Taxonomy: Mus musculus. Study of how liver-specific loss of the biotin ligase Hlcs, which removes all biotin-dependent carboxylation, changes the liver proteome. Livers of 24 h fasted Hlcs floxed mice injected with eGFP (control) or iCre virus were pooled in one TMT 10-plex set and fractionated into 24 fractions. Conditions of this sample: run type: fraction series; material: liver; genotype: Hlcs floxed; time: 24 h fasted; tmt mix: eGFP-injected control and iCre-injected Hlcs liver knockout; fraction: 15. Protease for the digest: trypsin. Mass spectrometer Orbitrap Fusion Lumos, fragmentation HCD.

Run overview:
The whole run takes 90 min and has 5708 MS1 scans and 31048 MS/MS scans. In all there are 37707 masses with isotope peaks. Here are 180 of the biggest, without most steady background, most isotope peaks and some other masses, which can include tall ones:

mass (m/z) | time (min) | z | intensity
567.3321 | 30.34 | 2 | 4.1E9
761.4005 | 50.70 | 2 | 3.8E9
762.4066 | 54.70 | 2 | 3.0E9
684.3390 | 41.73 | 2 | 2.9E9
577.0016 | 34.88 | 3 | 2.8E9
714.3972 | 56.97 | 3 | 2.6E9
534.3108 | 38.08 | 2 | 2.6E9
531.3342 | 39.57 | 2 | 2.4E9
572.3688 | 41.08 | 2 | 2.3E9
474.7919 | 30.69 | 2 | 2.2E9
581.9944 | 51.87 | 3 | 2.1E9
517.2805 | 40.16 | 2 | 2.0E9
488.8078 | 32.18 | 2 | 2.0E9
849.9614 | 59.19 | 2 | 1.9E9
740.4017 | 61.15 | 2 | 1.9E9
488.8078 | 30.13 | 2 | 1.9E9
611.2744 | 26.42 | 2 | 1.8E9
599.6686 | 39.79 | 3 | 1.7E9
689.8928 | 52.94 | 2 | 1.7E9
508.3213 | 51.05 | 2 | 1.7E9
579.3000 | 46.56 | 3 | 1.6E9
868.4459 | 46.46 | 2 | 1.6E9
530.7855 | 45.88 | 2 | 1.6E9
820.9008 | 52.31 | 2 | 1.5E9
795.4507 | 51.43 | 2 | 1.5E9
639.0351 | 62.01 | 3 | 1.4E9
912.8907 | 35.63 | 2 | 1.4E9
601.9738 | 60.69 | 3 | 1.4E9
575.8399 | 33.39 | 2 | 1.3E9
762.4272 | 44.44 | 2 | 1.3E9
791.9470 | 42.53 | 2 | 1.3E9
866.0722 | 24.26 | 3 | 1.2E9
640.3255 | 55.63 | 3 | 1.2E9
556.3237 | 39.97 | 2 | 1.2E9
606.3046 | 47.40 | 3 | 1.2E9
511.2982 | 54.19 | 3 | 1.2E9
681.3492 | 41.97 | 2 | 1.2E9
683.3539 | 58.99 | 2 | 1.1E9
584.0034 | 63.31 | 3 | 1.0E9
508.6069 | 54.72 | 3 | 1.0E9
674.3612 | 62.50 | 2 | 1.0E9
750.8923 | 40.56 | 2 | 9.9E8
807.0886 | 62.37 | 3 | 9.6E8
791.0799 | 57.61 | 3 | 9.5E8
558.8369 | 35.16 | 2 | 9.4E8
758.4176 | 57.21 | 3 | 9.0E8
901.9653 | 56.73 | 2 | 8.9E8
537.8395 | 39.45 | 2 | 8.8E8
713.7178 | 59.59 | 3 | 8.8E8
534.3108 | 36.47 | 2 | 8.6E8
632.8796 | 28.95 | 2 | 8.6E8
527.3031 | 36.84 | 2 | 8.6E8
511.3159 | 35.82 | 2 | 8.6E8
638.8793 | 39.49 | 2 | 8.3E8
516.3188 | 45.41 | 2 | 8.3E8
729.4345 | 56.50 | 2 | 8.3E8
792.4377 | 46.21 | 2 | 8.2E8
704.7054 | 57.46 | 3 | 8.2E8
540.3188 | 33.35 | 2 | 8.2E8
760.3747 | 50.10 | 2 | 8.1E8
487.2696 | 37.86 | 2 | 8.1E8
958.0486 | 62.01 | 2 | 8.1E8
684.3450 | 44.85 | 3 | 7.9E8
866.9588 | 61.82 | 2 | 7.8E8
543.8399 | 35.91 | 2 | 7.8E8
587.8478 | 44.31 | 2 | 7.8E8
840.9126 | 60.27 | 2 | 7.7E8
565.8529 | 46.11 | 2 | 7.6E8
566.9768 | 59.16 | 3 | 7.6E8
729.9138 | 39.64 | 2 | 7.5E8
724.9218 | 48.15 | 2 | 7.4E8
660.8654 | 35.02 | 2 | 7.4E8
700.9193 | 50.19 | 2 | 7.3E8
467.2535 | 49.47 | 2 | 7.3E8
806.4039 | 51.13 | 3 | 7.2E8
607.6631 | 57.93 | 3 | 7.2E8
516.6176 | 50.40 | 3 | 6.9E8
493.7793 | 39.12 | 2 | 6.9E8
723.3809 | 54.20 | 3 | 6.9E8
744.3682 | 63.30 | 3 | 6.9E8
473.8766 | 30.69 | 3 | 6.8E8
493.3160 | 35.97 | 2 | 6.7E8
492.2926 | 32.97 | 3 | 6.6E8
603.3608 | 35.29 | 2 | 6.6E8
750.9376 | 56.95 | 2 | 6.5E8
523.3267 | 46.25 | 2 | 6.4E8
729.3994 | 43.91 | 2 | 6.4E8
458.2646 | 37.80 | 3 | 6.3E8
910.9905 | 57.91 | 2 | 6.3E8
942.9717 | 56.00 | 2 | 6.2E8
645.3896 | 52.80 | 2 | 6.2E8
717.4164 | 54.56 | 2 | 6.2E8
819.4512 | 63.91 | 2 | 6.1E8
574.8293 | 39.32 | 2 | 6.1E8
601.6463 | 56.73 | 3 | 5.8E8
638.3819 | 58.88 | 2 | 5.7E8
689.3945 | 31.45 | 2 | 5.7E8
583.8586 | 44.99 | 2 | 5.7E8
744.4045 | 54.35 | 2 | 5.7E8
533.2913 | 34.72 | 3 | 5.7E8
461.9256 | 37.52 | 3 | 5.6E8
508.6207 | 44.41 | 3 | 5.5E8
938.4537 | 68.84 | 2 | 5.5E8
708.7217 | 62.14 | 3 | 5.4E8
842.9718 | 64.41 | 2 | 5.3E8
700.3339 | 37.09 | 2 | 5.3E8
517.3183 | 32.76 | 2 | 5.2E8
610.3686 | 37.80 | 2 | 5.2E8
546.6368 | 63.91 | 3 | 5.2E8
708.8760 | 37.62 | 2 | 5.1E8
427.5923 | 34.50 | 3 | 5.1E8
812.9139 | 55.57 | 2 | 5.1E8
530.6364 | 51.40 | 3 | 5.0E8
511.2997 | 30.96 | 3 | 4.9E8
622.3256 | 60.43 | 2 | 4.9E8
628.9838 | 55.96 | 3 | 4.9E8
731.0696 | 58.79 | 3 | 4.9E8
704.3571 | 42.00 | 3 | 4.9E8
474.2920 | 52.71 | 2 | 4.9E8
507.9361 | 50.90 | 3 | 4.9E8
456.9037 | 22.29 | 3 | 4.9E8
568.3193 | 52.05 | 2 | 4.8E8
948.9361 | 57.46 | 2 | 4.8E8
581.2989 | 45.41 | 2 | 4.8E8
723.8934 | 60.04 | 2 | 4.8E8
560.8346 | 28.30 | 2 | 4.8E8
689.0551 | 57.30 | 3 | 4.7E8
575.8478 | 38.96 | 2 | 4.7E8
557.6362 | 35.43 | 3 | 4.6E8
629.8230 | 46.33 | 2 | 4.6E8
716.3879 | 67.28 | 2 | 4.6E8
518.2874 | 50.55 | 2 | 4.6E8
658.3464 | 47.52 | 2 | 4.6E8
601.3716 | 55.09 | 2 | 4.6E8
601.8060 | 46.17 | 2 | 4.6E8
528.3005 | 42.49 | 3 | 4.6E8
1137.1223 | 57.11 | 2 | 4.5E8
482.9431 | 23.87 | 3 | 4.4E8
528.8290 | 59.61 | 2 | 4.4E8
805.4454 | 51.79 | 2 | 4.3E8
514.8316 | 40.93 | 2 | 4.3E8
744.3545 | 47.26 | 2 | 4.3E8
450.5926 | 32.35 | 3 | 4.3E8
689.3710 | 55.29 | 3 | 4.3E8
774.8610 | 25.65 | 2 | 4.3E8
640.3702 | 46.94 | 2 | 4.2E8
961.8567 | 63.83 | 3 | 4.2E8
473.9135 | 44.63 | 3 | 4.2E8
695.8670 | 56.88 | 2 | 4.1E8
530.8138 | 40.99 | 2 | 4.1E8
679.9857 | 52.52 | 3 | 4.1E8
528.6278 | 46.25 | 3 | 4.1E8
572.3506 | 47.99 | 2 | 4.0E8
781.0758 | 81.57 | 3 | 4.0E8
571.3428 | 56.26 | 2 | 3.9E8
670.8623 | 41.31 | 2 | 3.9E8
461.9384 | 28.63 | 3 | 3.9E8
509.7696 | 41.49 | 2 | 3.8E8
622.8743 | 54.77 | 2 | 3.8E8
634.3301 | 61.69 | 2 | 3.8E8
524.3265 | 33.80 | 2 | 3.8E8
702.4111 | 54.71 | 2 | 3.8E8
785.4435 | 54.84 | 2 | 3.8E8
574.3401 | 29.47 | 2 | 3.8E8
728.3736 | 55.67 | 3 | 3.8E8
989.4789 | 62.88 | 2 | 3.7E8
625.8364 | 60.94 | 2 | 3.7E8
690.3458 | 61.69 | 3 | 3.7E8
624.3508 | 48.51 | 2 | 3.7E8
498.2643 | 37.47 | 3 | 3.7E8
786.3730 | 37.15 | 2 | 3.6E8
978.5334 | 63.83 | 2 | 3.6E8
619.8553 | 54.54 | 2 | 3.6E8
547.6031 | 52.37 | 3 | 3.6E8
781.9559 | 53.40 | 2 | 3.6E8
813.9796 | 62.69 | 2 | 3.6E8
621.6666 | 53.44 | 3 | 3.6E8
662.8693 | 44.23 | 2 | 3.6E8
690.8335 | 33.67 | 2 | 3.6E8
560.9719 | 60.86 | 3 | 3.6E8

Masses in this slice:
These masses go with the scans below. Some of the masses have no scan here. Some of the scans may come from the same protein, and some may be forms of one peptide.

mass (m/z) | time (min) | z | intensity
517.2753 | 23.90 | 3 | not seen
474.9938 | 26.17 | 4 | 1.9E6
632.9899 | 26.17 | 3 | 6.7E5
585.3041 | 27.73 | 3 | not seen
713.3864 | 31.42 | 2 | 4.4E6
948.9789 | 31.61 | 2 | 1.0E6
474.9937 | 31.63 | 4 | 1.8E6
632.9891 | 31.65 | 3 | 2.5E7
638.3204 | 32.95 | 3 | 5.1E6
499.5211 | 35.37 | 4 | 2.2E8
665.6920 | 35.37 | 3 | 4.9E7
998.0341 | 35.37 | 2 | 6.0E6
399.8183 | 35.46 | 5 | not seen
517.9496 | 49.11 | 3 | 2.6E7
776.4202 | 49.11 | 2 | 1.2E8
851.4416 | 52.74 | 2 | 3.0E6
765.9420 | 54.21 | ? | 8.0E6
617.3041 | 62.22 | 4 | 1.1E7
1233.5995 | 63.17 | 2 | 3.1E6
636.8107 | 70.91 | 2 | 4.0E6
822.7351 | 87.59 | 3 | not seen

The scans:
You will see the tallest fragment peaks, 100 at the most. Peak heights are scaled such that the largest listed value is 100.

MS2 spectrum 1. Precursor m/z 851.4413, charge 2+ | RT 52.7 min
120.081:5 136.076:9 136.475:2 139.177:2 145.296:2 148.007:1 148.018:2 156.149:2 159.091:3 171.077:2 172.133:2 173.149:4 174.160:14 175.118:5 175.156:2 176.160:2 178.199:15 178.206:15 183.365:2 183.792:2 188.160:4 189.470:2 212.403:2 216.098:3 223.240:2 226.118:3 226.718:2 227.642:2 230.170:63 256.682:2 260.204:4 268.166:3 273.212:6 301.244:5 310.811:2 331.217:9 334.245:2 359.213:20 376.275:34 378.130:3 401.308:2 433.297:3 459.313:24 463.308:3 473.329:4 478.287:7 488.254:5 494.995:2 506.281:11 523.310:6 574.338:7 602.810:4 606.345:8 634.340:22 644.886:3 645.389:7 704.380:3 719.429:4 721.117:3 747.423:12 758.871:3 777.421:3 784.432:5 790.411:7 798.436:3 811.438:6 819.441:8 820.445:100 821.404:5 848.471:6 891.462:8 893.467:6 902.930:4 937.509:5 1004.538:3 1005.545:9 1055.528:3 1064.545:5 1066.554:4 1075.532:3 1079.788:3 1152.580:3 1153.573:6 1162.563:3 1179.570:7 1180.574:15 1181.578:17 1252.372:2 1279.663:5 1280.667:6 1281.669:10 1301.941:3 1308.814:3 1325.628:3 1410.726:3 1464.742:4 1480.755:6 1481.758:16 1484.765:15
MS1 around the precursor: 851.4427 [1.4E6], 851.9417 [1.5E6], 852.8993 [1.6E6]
Interpreted peaks: y1 +K(tmt) 376.275; y2 +M(ox) 523.310; b1 +(tmt)-E 359.213; b2 +F 506.281; b3 +Q 634.340; b4 +L 747.423; b5 +T 848.471; b7 +SE 1064.545; b8 +D 1179.570; y2-CH4SO 459.313; y3-CH4SO 574.338; y5-CH4SO 790.411; y6-CH4SO 891.462; y7-CH4SO 1004.538; a1 331.217; a2 478.287; a3 606.345; a4 719.429; precursor-CH4SO++ 819.441; imm F 120.081; whole tag 230.170
Hits:
#1 (tmt)-EFQLTSEDM(ox)K(tmt) (secure)
Source protein: Estradiol 17 beta-dehydrogenase 5 (Akr1c6, P70694)

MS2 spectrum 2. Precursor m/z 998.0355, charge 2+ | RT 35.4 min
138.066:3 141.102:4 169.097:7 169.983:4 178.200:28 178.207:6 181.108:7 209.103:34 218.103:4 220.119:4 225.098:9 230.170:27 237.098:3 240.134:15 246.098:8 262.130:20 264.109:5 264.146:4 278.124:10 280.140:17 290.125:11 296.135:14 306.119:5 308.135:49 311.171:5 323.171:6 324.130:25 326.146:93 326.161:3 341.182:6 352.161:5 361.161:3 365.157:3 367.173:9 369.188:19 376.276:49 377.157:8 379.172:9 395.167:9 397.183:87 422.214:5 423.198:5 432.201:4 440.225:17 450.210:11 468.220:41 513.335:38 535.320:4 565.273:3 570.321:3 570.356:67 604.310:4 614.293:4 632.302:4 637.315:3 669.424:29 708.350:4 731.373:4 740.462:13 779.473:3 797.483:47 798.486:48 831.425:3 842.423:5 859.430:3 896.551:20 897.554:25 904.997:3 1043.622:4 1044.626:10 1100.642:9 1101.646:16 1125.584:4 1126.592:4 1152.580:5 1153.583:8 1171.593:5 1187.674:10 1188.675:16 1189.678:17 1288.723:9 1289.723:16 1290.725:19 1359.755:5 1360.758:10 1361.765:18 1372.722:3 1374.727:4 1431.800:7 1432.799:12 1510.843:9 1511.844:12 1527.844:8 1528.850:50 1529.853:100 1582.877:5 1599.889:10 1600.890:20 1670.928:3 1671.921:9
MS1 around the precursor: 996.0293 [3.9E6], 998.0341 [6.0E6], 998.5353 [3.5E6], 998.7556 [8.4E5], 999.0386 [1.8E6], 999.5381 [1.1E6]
Interpreted peaks: y1 +K(tmt) 376.276; y2 +H 513.335; y3 +G 570.356; y4 +V 669.424; y5 +A 740.462; y6 +G 797.483; y7 +V 896.551; y8 +F 1043.622; y9 +G 1100.642; y10 +S 1187.674; y11 +T 1288.723; y12 +A 1359.755; y14 +PA 1527.844; b3 +TSH 326.146; b4 +A 397.183; b5 +A 468.220; b6 +P 565.273; b3-H2O 308.135; b4-H2O 379.172; b5-H2O 450.210; a4 369.188; a5 440.225; internal AP-CO 141.102; internal AP 169.097; internal HA-CO 181.108; internal HA 209.103; internal SH 225.098; internal AAP 240.134; internal SHA-H2O 278.124; internal HAA 280.140; internal SHA 296.135; internal AAPA 311.171; internal PAAT 341.182; internal SHAA 367.173; whole tag 230.170; y6 M+1 798.486
Hits:
#1 TSHAAPAATSGFVGAVGHK(tmt) (secure)
Source protein: Peroxisomal multifunctional enzyme type 2 (Hsd17b4, P51660)

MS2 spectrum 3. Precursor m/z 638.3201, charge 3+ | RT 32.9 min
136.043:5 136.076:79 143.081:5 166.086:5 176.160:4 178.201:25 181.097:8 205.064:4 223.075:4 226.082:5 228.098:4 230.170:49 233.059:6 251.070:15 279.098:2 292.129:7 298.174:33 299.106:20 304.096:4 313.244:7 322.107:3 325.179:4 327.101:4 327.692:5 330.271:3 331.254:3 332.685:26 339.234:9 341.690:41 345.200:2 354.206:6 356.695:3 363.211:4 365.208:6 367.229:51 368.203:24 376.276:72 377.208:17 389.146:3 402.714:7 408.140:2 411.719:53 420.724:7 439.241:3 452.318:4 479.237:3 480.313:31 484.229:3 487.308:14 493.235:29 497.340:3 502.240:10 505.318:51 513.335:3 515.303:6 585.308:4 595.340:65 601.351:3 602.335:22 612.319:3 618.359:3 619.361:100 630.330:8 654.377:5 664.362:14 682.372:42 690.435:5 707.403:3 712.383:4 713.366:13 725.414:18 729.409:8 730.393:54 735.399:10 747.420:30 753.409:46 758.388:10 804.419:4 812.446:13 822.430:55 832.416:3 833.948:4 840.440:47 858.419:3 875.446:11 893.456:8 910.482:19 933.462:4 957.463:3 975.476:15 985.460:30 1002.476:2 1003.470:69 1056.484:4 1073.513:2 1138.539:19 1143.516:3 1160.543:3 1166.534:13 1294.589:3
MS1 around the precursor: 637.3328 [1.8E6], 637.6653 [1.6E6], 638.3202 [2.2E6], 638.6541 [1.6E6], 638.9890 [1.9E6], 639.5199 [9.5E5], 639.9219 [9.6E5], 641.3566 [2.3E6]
Interpreted peaks: y1 +K(tmt) 376.276; y2 +E 505.318; y3 +N 619.361; y4 +Q 747.420; y5 +Y 910.482; y6 +M(diox) 1073.513; y7 +S 1160.543; b1 +(tmt)-H 367.229; b2 +I 480.313; b3 +D 595.340; b3++ 298.174; b4 +S 682.372; b4++ 341.690; b5 +A 753.409; b5++ 377.208; b6 +S 840.440; b6++ 420.724; b7 +M(diox) 1003.470; b7++ 502.240; b8 +Y 1166.534; b9 +Q 1294.589; y2-H2O 487.308; y3-H2O 601.351; y3-NH3 602.335; y4-H2O 729.409; y4-NH3 730.393; y4-H2O++ 365.208; y5-NH3 893.456; y6-NH3 1056.484; y7-NH3 1143.516; b4-H2O 664.362; b4-H2O++ 332.685; b5-H2O 735.399; b5-H2O++ 368.203; b6-H2O 822.430; b6-H2O++ 411.719; b7-H2O 985.460; b7-H2O++ 493.235; a1 339.234; a2 452.318; a4 654.377; a5 725.414; a6 812.446; a7 975.476; a8 1138.539; internal SM(diox)-CO 223.075; internal SM(diox)-H2O 233.059; internal SM(diox) 251.070; internal YQ 292.129; internal M(diox)Y-CO 299.106; internal ASM(diox)-H2O 304.096; internal ASM(diox) 322.107; internal M(diox)Y 327.101; imm Y 136.076; whole tag 230.170
Hits:
#1 (tmt)-HIDSASM(diox)YQNEK(tmt) (probable)
Source protein: Estradiol 17 beta-dehydrogenase 5 (Akr1c6, P70694)

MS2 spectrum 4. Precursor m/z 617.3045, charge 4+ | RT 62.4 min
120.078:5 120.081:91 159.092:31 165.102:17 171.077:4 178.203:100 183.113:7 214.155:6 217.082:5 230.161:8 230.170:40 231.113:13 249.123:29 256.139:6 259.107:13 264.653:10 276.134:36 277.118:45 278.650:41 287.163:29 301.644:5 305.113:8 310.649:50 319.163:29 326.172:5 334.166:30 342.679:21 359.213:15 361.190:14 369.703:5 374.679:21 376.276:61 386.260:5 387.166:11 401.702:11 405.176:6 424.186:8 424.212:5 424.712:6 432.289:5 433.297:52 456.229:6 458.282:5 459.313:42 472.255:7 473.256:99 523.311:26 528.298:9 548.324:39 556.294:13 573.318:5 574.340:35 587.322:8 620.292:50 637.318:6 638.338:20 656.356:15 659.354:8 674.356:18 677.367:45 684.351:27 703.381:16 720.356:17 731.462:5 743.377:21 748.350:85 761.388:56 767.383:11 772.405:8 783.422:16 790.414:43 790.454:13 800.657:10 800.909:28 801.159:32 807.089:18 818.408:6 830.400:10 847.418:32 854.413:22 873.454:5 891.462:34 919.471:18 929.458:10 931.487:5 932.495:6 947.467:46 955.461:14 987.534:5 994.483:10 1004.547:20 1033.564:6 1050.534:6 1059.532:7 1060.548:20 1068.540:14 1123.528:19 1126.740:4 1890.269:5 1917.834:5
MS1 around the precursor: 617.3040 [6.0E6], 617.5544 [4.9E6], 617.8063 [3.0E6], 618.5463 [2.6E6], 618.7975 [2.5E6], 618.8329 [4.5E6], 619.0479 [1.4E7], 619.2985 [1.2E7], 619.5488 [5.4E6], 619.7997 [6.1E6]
Against scan 1, the neutral mass is about 764.32 Da heavier. Shared peaks include scan 1's b1, y1 and y2.
Interpreted peaks: y1 +K(tmt) 376.276; y2 +M(ox) 523.311; y3 +D 638.338; y4 +E 767.383; y5 +S 854.413; y6 +T 955.461; y7 +L 1068.540; b1 +(tmt)-E 359.213; b2 +N 473.256; b3 +M(ox) 620.292; b4 +Q 748.350; b5 +V 847.418; b6 +F 994.483; b7 +E 1123.528; y2-CH4SO 459.313; y3-CH4SO 574.340; y4-CH4SO 703.381; y5-CH4SO 790.414; y6-CH4SO 891.462; y7-CH4SO 1004.547; y7-H2O 1050.534; b2-NH3 456.229; b3-CH4SO 556.294; b4-CH4SO 684.351; b5-CH4SO 783.422; b5-NH3 830.400; b7-CH4SO 1059.532; a4 720.356; internal EFQ-H2O 387.166; internal EFQ 405.176; internal FEF 424.186; imm F 120.081; whole tag 230.170
Hits:
#1 (tmt)-ENM(ox)QVFEFQLTSEDM(ox)K(tmt) (secure)
Source protein: Estradiol 17 beta-dehydrogenase 5 (Akr1c6, P70694)

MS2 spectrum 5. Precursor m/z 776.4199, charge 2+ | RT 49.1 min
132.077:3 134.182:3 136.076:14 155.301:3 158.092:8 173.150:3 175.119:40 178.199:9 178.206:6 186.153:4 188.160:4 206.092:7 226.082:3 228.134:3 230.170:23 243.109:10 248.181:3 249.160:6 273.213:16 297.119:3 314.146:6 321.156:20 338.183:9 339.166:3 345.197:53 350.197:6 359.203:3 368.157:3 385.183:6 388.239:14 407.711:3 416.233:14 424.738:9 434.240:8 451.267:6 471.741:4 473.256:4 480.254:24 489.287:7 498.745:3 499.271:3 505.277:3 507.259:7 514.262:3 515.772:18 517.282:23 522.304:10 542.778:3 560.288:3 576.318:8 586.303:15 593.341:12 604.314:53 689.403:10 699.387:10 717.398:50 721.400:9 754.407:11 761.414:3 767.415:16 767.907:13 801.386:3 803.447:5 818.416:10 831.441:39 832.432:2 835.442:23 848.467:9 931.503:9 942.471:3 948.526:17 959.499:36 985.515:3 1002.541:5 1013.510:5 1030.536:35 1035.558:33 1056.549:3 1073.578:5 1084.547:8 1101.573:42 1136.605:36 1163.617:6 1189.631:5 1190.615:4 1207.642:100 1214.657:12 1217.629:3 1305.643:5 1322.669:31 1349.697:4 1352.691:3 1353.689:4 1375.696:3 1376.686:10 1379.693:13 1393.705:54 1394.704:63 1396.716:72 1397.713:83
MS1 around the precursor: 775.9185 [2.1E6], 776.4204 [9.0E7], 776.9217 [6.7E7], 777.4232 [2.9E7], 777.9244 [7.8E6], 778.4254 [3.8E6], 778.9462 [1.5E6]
Interpreted peaks: y1 +R 175.119; y2 +Y 338.183; y3 +L 451.267; y4 +A 522.304; y5 +A 593.341; y6 +Q 721.400; y7 +N 835.442; y8 +L 948.526; y9 +S 1035.558; y10 +T 1136.605; y11 +A 1207.642; b1 +(tmt)-D 345.197; b2 +A 416.233; b3 +T 517.282; b4 +S 604.314; b5 +L 717.398; b6 +N 831.441; b7 +Q 959.499; b8 +A 1030.536; b9 +A 1101.573; b10 +L 1214.657; y1-NH3 158.092; y2-NH3 321.156; y3-NH3 434.240; y4-NH3 505.277; y5-NH3 576.318; y7-NH3 818.416; y8-NH3 931.503; y10-NH3++ 560.288; y11-H2O 1189.631; y11-NH3 1190.615; b3-H2O 499.271; b4-H2O 586.303; b5-H2O 699.387; b7-NH3 942.471; b8-NH3 1013.510; b9-NH3 1084.547; a2 388.239; a3 489.287; a5 689.403; a6 803.447; a8 1002.541; a9 1073.578; precursor-H2O++ 767.415; precursor-NH3++ 767.907; internal LN 228.134; internal NQ 243.109; internal NQA 314.146; internal NQAA 385.183; imm Y 136.076; whole tag 230.170
Hits:
#1 (tmt)-DATSLNQAALYR (secure)
Source protein: Peroxisomal multifunctional enzyme type 2 (Hsd17b4, P51660)

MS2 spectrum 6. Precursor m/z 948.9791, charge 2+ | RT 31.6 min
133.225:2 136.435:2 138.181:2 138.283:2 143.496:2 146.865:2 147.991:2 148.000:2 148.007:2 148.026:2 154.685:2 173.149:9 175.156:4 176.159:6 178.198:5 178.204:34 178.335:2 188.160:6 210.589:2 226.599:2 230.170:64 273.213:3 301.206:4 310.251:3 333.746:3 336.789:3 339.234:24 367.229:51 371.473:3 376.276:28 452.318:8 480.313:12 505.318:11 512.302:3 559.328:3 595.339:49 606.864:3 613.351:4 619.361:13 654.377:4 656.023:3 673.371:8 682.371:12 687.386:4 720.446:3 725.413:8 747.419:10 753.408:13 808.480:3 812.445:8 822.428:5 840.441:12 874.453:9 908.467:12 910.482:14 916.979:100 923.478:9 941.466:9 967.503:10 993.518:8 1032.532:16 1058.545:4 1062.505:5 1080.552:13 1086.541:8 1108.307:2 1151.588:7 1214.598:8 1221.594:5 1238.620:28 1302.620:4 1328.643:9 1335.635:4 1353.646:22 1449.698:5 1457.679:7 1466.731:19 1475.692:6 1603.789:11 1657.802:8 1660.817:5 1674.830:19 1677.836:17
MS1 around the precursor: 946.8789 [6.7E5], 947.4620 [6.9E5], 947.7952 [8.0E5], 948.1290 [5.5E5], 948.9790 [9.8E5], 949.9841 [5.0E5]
Against scan 3, the neutral mass is about 15.99 Da lighter. The peaks in common include scan 3's b4, b5, b6, y1, y2, y3, y4 and y5.
Interpreted peaks: y1 +K(tmt) 376.276; y2 +E 505.318; y3 +N 619.361; y4 +Q 747.419; y5 +Y 910.482; y9 1302.620; b1 +(tmt)-H 367.229; b2 +I 480.313; b3 +D 595.339; b4 +S 682.371; b5 +A 753.408; b6 +S 840.441; y6-CH4SO 993.518; y7-CH4SO 1080.552; y8-CH4SO 1151.588; y9-CH4SO 1238.620; y10-CH4SO 1353.646; y11-CH4SO 1466.731; b6-H2O 822.428; b7-CH4SO 923.478; b8-CH4SO 1086.541; b9-CH4SO 1214.598; b10-CH4SO 1328.643; b11-CH4SO 1457.679; a1 339.234; a2 452.318; a4 654.377; a5 725.413; a6 812.445; precursor-CH4SO++ 916.979; whole tag 230.170
Hits:
#1 (tmt)-HIDSASM(ox)YQNEK(tmt) (secure)
Source protein: Estradiol 17 beta-dehydrogenase 5 (Akr1c6, P70694)

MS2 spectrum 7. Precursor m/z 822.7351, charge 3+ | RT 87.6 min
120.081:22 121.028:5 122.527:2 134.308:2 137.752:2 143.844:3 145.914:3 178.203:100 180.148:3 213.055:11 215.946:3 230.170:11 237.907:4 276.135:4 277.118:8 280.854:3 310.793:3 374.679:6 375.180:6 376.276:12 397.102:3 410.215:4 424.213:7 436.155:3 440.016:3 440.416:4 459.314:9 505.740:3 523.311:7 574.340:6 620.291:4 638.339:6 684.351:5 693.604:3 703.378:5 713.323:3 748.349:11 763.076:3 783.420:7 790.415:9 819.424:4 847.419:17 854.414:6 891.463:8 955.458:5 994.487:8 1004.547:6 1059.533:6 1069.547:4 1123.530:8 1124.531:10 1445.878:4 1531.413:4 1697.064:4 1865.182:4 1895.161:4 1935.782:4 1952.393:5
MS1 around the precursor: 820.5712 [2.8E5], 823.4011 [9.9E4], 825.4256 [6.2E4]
The same neutral mass as scan 4, at another charge, but 25 min later. Recurring here: that scan's b5, b6, b7, y1, y2, y3, y5 and y6.
Interpreted peaks: y1 +K(tmt) 376.276; y2 +M(ox) 523.311; y3 +D 638.339; y5 +SE 854.414; y6 +T 955.458; b3 +(tmt)-ENM(ox) 620.291; b4 +Q 748.349; b5 +V 847.419; b6 +F 994.487; b7 +E 1123.530; y2-CH4SO 459.314; y3-CH4SO 574.340; y4-CH4SO 703.378; y5-CH4SO 790.415; y6-CH4SO 891.463; y7-CH4SO 1004.547; b4-CH4SO 684.351; b5-CH4SO 783.420; b7-CH4SO 1059.533; a5 819.424; imm F 120.081; whole tag 230.170; b7 M+1 1124.531
Hits:
#1 (tmt)-ENM(ox)QVFEFQLTSEDM(ox)K(tmt) (secure)
Source protein: Estradiol 17 beta-dehydrogenase 5 (Akr1c6, P70694)

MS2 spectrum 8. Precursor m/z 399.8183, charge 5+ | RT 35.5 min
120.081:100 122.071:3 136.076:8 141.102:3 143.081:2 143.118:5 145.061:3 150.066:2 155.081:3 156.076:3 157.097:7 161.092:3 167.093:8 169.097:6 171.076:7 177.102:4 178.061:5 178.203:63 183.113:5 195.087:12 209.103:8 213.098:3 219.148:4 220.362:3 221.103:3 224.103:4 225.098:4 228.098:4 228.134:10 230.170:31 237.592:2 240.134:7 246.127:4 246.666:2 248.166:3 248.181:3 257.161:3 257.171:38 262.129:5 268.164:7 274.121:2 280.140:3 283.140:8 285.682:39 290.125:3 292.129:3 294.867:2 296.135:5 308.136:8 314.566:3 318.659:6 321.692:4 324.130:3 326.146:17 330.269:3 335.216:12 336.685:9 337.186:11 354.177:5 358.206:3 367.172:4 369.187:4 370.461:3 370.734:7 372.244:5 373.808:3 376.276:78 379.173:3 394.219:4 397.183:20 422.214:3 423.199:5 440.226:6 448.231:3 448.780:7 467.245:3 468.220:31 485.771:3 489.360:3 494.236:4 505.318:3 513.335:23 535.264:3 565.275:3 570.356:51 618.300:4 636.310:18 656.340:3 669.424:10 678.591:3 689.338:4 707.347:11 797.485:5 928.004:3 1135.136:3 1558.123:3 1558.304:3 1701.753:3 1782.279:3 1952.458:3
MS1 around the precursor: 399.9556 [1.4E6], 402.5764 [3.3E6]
The same neutral mass as scan 2, at another charge and at about the same time. Shared peaks include scan 2's b4, b5, b6, y1, y2, y3, y4 and y6.
Interpreted peaks: y1 +K(tmt) 376.276; y2 +H 513.335; y2++ 257.171; y3 +G 570.356; y3++ 285.682; y4 +V 669.424; y4++ 335.216; y5++ +A 370.734; y6 +G 797.485; y7++ +V 448.780; b3 +TSH 326.146; b4 +A 397.183; b5 +A 468.220; b6 +P 565.275; b6++ 283.140; b7 +A 636.310; b7++ 318.659; b8 +A 707.347; b8++ 354.177; b2-H2O 171.076; b3-H2O 308.136; b4-H2O 379.173; b7-H2O 618.300; b8-H2O 689.338; a2 161.092; a4 369.187; a5 440.226; internal AP-CO 141.102; internal AA 143.081; internal SG 145.061; internal VG 157.097; internal GH-CO 167.093; internal AP 169.097; internal GH 195.087; internal HA 209.103; internal SH 225.098; internal VGA 228.134; internal AAP 240.134; internal SGF-H2O 274.121; internal HAA 280.140; internal SGF 292.129; internal SHA 296.135; internal SHAA 367.172; imm F 120.081; whole tag 230.170
Hits:
#1 TSHAAPAATSGFVGAVGHK(tmt) (secure)
Source protein: Peroxisomal multifunctional enzyme type 2 (Hsd17b4, P51660)

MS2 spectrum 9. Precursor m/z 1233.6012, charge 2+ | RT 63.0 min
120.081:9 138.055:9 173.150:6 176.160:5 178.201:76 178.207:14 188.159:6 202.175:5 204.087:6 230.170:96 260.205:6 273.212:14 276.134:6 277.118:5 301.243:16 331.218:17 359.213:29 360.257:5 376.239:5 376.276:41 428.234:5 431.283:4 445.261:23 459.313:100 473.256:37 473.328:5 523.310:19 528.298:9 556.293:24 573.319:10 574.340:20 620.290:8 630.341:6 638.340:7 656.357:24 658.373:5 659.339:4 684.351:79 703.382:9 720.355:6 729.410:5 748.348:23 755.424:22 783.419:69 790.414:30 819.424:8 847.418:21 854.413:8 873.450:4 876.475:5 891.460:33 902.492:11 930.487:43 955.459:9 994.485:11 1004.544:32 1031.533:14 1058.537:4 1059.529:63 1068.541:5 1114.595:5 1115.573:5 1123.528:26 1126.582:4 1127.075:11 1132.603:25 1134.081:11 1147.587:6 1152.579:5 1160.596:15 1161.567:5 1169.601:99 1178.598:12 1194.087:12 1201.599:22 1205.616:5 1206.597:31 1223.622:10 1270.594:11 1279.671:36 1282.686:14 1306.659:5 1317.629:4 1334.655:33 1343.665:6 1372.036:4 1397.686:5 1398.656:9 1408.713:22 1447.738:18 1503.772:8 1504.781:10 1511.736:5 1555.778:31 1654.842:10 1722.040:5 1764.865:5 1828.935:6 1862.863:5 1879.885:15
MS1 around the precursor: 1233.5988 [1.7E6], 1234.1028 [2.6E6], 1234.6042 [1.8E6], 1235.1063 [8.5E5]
Same neutral mass as scan 4, at another charge. Shared peaks include scan 4's b6, b7, y1, y2, y3, y5, y6 and y7.
Interpreted peaks: y1 +K(tmt) 376.276; y2 +M(ox) 523.310; y3 +D 638.340; y5 +SE 854.413; y6 +T 955.459; y7 +L 1068.541; y9 +FQ 1343.665; b1 +(tmt)-E 359.213; b2 +N 473.256; b3 +M(ox) 620.290; b4 +Q 748.348; b5 +V 847.418; b6 +F 994.485; b7 +E 1123.528; b8 +F 1270.594; b9 +Q 1398.656; b10 +L 1511.736; y2-CH4SO 459.313; y3-CH4SO 574.340; y4-CH4SO 703.382; y5-CH4SO 790.414; y6-CH4SO 891.460; y7-CH4SO 1004.544; y8-CH4SO 1132.603; y8-H2O 1178.598; y9-CH4SO 1279.671; y10-CH4SO 1408.713; y11-CH4SO 1555.778; y12-CH4SO 1654.842; b3-CH4SO 556.293; b4-CH4SO 684.351; b5-CH4SO 783.419; b6-CH4SO 930.487; b7-CH4SO 1059.529; b8-CH4SO 1206.597; b9-CH4SO 1334.655; b10-CH4SO 1447.738; b13-CH4SO 1764.865; b14-CH4SO 1879.885; a1 331.218; a2 445.261; a4 720.355; a5 819.424; precursor-CH4SO++ 1201.599; imm F 120.081; whole tag 230.170
Hits:
#1 (tmt)-ENM(ox)QVFEFQLTSEDM(ox)K(tmt) (secure)
Source protein: Estradiol 17 beta-dehydrogenase 5 (Akr1c6, P70694)

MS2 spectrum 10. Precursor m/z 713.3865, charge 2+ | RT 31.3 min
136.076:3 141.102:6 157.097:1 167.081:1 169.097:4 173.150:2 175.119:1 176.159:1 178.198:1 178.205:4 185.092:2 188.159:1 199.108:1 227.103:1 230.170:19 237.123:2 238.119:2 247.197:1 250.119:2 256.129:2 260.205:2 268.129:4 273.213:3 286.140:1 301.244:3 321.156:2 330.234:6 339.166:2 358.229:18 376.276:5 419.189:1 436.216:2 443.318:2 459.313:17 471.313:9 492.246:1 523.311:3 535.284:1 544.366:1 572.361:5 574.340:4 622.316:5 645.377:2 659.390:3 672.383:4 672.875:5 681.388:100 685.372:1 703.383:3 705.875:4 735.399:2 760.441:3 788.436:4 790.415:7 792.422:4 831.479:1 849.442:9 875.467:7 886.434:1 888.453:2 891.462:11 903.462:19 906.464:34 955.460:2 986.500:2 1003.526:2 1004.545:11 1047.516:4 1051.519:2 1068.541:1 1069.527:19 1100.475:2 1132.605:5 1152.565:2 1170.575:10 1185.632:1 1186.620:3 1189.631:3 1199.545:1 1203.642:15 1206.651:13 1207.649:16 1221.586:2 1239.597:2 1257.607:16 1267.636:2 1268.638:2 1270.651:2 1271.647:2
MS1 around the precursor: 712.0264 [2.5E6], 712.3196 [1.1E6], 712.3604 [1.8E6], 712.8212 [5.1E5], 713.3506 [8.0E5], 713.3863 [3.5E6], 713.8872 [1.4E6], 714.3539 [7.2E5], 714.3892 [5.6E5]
Against scan 1, this peptide measures about 276.11 Da lighter. Shared peaks include that scan's y1 and y2. Moved by the same mass: that scan's b3 to 358.229 (b1 here), b4 to 471.313 (b2 here), b5 to 572.361 (b3 here), b7 to 788.436 (b5 here), b8 to 903.462 (b6 here).
Interpreted peaks: y1 +K(tmt) 376.276; y2 +M(ox) 523.311; y6 955.460; y7 +L 1068.541; b1 +(tmt)-Q 358.229; b2 +L 471.313; b3 +T 572.361; b4 +S 659.390; b5 +E 788.436; b6 +D 903.462; y2-CH4SO 459.313; y3-CH4SO 574.340; y4-CH4SO 703.383; y5-CH4SO 790.415; y6-CH4SO 891.462; y7-CH4SO 1004.545; y7-NH3 1051.519; b6-NH3 886.434; b7-CH4SO 986.500; a1 330.234; a2 443.318; a3 544.366; a5 760.441; a6 875.467; precursor-CH4SO++ 681.388; whole tag 230.170
Hits:
#1 (tmt)-QLTSEDM(ox)K(tmt) (secure)
Source protein: Estradiol 17 beta-dehydrogenase 5 (Akr1c6, P70694)

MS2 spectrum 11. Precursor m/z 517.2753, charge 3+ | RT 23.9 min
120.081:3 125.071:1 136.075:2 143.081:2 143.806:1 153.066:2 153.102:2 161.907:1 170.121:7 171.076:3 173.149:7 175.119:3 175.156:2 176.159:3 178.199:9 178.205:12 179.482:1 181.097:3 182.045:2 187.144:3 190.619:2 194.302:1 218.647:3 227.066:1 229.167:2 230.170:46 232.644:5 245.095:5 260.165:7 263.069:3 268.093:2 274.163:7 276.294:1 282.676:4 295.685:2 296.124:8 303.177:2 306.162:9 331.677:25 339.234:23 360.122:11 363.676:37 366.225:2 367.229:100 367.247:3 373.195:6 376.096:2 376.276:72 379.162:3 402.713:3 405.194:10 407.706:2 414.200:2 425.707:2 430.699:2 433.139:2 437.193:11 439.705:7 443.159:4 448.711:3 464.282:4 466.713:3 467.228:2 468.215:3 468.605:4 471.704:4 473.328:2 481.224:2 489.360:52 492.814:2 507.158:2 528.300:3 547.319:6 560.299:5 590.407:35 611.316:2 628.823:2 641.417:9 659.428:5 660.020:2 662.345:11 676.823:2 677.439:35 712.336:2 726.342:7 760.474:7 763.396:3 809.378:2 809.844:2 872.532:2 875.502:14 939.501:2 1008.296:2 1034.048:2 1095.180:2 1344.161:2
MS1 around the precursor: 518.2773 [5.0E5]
Interpreted peaks: y1 +K(tmt) 376.276; y2 +I 489.360; y3 +T 590.407; y4 +S 677.439; y6 +DM(ox) 939.501; b1 +(tmt)-H 367.229; b2 +P 464.282; b2++ 232.644; b3 +M(ox) 611.316; b3++ 306.162; b4 +D 726.342; b4++ 363.676; b5++ +M(ox) 437.193; y4-H2O 659.428; y5-CH4SO 760.474; y6-CH4SO 875.502; b3-CH4SO 547.319; b4-CH4SO 662.345; b5-CH4SO 809.378; b6-H2O++ 471.704; a1 339.234; internal PM(ox) 245.095; internal M(ox)D 263.069; internal PM(ox)D 360.122; internal PM(ox)DM(ox) 507.158; whole tag 230.170
Hits:
#1 (tmt)-HPM(ox)DM(ox)STIK(tmt) (secure)
Source protein: Bromodomain-containing protein 4 (Brd4, Q9ESU6)

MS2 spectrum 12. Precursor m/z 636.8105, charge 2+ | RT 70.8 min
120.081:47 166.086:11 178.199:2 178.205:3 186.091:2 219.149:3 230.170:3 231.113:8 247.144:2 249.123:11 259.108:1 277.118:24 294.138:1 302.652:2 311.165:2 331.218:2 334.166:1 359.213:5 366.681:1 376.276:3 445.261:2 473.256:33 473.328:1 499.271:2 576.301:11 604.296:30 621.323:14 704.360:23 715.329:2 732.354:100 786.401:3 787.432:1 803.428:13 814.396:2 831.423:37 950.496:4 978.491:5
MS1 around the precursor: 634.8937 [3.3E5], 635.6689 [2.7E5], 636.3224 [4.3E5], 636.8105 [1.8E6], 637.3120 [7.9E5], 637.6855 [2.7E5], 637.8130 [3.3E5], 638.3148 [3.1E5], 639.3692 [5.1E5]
Interpreted peaks: y1 +F 166.086; b1 +(tmt)-E 359.213; b2 +N 473.256; b3 +M 604.296; b4 +Q 732.354; b5 +V 831.423; b6 +F 978.491; y2-H2O 277.118; b4-NH3 715.329; b5-NH3 814.396; a1 331.218; a2 445.261; a3 576.301; a4 704.360; a5 803.428; a6 950.496; internal VF-CO 219.149; internal VF 247.144; imm F 120.081; whole tag 230.170
Hits:
#1 (tmt)-ENMQVFEF (secure)
Source protein: Estradiol 17 beta-dehydrogenase 5 (Akr1c6, P70694) (or a close relative)

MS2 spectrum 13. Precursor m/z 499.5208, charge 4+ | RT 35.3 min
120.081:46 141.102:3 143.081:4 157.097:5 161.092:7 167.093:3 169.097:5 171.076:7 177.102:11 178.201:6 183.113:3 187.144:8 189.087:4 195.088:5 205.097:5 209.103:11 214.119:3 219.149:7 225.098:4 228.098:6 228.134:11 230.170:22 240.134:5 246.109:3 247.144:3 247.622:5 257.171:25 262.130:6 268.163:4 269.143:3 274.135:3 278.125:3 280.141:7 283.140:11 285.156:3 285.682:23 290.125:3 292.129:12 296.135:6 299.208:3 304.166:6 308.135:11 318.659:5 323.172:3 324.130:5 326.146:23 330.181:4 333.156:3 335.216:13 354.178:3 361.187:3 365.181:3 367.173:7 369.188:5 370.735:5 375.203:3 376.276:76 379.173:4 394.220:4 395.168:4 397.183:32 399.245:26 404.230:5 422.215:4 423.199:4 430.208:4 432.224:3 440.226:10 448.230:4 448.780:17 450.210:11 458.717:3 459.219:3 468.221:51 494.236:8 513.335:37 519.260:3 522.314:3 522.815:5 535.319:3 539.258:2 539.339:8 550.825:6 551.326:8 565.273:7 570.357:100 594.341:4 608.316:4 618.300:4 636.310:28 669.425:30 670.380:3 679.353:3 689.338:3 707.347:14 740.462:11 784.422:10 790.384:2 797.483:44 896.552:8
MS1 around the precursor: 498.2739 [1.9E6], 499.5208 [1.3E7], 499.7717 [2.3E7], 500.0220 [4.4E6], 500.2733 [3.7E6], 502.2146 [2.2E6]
The same neutral mass as scan 8, at another charge and at about the same time. The peaks in common include that scan's y2++, y3, y3++, y4, y4++, y5++, y6 and y7++.
Interpreted peaks: y1 +K(tmt) 376.276; y2 +H 513.335; y2++ 257.171; y3 +G 570.357; y3++ 285.682; y4 +V 669.425; y4++ 335.216; y5 +A 740.462; y5++ 370.735; y6 +G 797.483; y6++ 399.245; y7 +V 896.552; y7++ 448.780; y8++ +F 522.314; y9++ +G 550.825; y10++ +S 594.341; b2 +TS 189.087; b3 +H 326.146; b4 +A 397.183; b5 +A 468.221; b6 +P 565.273; b6++ 283.140; b7 +A 636.310; b7++ 318.659; b8 +A 707.347; b8++ 354.178; b2-H2O 171.076; b3-H2O 308.135; b4-H2O 379.173; b5-H2O 450.210; b6-H2O++ 274.135; b7-H2O 618.300; b8-H2O 689.338; b9-H2O 790.384; a2 161.092; a4 369.188; a5 440.226; a7 608.316; a8 679.353; internal AP-CO 141.102; internal AA 143.081; internal VG 157.097; internal GH-CO 167.093; internal AP 169.097; internal GF-CO 177.102; internal GH 195.088; internal GF 205.097; internal HA 209.103; internal FV-CO 219.149; internal SH 225.098; internal TSG-H2O 228.098; internal VGA 228.134; internal AAP 240.134; internal TSG 246.109; internal FV 247.144; internal SHA-H2O 278.125; internal HAA 280.141; internal GAVG 285.156; internal SGF 292.129; internal SHA 296.135; internal GFV 304.166; internal GFVG 361.187; internal SHAA 367.173; internal FVGA 375.203; imm F 120.081; whole tag 230.170
Hits:
#1 TSHAAPAATSGFVGAVGHK(tmt) (secure)
Source protein: Peroxisomal multifunctional enzyme type 2 (Hsd17b4, P51660)

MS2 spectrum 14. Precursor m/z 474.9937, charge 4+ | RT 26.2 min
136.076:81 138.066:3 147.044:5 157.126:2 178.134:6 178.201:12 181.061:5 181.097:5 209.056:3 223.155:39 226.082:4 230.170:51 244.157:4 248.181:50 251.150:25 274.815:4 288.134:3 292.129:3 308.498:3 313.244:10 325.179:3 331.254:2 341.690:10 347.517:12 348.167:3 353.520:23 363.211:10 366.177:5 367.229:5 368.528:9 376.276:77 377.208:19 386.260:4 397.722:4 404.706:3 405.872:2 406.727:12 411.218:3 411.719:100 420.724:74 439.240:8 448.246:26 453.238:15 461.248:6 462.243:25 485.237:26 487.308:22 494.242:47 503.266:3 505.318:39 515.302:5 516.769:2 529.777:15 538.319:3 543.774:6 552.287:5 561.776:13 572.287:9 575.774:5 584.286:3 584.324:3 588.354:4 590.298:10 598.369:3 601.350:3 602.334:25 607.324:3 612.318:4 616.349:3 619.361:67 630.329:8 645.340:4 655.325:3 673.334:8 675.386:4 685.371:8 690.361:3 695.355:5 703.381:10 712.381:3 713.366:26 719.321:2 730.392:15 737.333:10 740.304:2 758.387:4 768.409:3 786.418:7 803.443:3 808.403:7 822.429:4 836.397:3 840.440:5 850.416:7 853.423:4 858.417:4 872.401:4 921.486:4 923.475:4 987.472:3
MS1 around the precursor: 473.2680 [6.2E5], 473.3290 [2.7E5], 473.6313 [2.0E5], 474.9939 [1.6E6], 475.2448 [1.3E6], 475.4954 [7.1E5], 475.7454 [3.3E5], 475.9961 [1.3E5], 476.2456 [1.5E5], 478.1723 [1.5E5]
The same neutral mass as scan 6, at another charge, but 5 min earlier. Recurring here: that scan's b1, b6, y1, y2 and y3.
Interpreted peaks: y1 +K(tmt) 376.276; y2 +E 505.318; y3 +N 619.361; b1 +(tmt)-H 367.229; b4++ +IDS 341.690; b5++ +A 377.208; b6 +S 840.440; b6++ 420.724; b7 +M(ox) 987.472; b7++ 494.242; b8++ +Y 575.774; y2-H2O 487.308; y2-H2O++ 244.157; y3-H2O 601.350; y3-NH3 602.334; y4-NH3 730.392; b6-H2O 822.429; b6-H2O++ 411.719; b7-CH4SO 923.475; b7-H2O++ 485.237; internal YQ 292.129; imm Y 136.076; whole tag 230.170
Hits:
#1 (tmt)-HIDSASM(ox)YQNEK(tmt) (secure)
Source protein: Estradiol 17 beta-dehydrogenase 5 (Akr1c6, P70694)

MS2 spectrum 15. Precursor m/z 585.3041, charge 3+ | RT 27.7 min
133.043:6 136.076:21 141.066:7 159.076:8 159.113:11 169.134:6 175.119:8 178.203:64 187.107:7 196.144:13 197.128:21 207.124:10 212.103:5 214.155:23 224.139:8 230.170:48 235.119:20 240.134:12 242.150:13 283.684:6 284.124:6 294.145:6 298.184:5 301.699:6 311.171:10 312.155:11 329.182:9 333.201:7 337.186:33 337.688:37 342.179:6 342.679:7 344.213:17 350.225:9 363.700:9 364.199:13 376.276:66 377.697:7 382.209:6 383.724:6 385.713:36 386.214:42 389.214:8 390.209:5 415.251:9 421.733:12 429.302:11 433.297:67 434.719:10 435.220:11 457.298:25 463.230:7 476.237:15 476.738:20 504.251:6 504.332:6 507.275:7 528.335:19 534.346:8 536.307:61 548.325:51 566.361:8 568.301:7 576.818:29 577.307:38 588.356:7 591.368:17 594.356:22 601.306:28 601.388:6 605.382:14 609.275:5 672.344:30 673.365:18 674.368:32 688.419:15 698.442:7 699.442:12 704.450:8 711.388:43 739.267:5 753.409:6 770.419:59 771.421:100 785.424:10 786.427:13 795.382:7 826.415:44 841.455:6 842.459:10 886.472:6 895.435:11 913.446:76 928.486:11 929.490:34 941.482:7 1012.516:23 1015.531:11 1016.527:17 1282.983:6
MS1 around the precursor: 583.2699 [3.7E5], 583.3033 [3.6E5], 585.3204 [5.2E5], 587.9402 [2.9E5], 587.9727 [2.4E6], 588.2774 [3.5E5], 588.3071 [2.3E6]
Interpreted peaks: y1 +R 175.119; y4 +AGS 390.209; y5 +N 504.251; y6 +P 601.306; y7 +A 672.344; y8 +I 785.424; y9 +T 886.472; b1 +(tmt)-N 344.213; b2 +I 457.298; b3 +H 594.356; b4++ +C(cam) 377.697; b5++ +N 434.719; b8++ +TIA 577.307; b6-H2O++ 476.237; b8-H2O++ 568.301; a2 429.302; a3 566.361; imm C(cam) 133.043; whole tag 230.170; b5++ M+1 435.220
Hits:
#1 (tmt)-NIHC(cam)NTIAPNAGSR (secure)
Source protein: Peroxisomal multifunctional enzyme type 2 (Hsd17b4, P51660)

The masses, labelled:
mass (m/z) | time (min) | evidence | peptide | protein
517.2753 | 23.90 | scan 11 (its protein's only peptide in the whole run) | (tmt)-HPM(ox)DM(ox)STIK(tmt) | Brd4 (rests on one peptide)
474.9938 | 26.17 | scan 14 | (tmt)-HIDSASM(ox)YQNEK(tmt) | Akr1c6
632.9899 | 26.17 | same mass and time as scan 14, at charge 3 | (tmt)-HIDSASM(ox)YQNEK(tmt) | Akr1c6
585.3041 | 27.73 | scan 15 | (tmt)-NIHC(cam)NTIAPNAGSR | Hsd17b4
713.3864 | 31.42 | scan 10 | (tmt)-QLTSEDM(ox)K(tmt) | Akr1c6
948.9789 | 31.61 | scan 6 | (tmt)-HIDSASM(ox)YQNEK(tmt) | Akr1c6
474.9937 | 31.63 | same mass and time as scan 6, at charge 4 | (tmt)-HIDSASM(ox)YQNEK(tmt) | Akr1c6
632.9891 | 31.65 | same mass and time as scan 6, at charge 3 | (tmt)-HIDSASM(ox)YQNEK(tmt) | Akr1c6
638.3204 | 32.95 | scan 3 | (tmt)-HIDSASM(diox)YQNEK(tmt) | Akr1c6
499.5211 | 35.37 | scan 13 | TSHAAPAATSGFVGAVGHK(tmt) | Hsd17b4
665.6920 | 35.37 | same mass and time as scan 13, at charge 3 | TSHAAPAATSGFVGAVGHK(tmt) | Hsd17b4
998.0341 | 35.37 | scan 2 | TSHAAPAATSGFVGAVGHK(tmt) | Hsd17b4
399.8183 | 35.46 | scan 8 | TSHAAPAATSGFVGAVGHK(tmt) | Hsd17b4
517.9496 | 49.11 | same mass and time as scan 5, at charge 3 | (tmt)-DATSLNQAALYR | Hsd17b4
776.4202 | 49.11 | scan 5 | (tmt)-DATSLNQAALYR | Hsd17b4
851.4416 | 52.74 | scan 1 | (tmt)-EFQLTSEDM(ox)K(tmt) | Akr1c6
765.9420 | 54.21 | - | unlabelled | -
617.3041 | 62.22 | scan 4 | (tmt)-ENM(ox)QVFEFQLTSEDM(ox)K(tmt) | Akr1c6
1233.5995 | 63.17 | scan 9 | (tmt)-ENM(ox)QVFEFQLTSEDM(ox)K(tmt) | Akr1c6
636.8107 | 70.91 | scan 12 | (tmt)-ENMQVFEF | Akr1c6 (or a close relative)
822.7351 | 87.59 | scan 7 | (tmt)-ENM(ox)QVFEFQLTSEDM(ox)K(tmt) | Akr1c6

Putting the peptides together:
- Scans 1, 3, 4, 6, 7, 9, 10, 12 and 14: 5 peptides of Estradiol 17 beta-dehydrogenase 5 (Akr1c6, P70694). These scans cover residues 48-59 and 279-294 of its 323 residues. 1 of the peptides could also come from a close relative.
- Scans 2, 5, 8, 13 and 15: 3 peptides of Peroxisomal multifunctional enzyme type 2 (Hsd17b4, P51660). These scans cover residues 186-199, 312-330 and 494-505 of its 735 residues.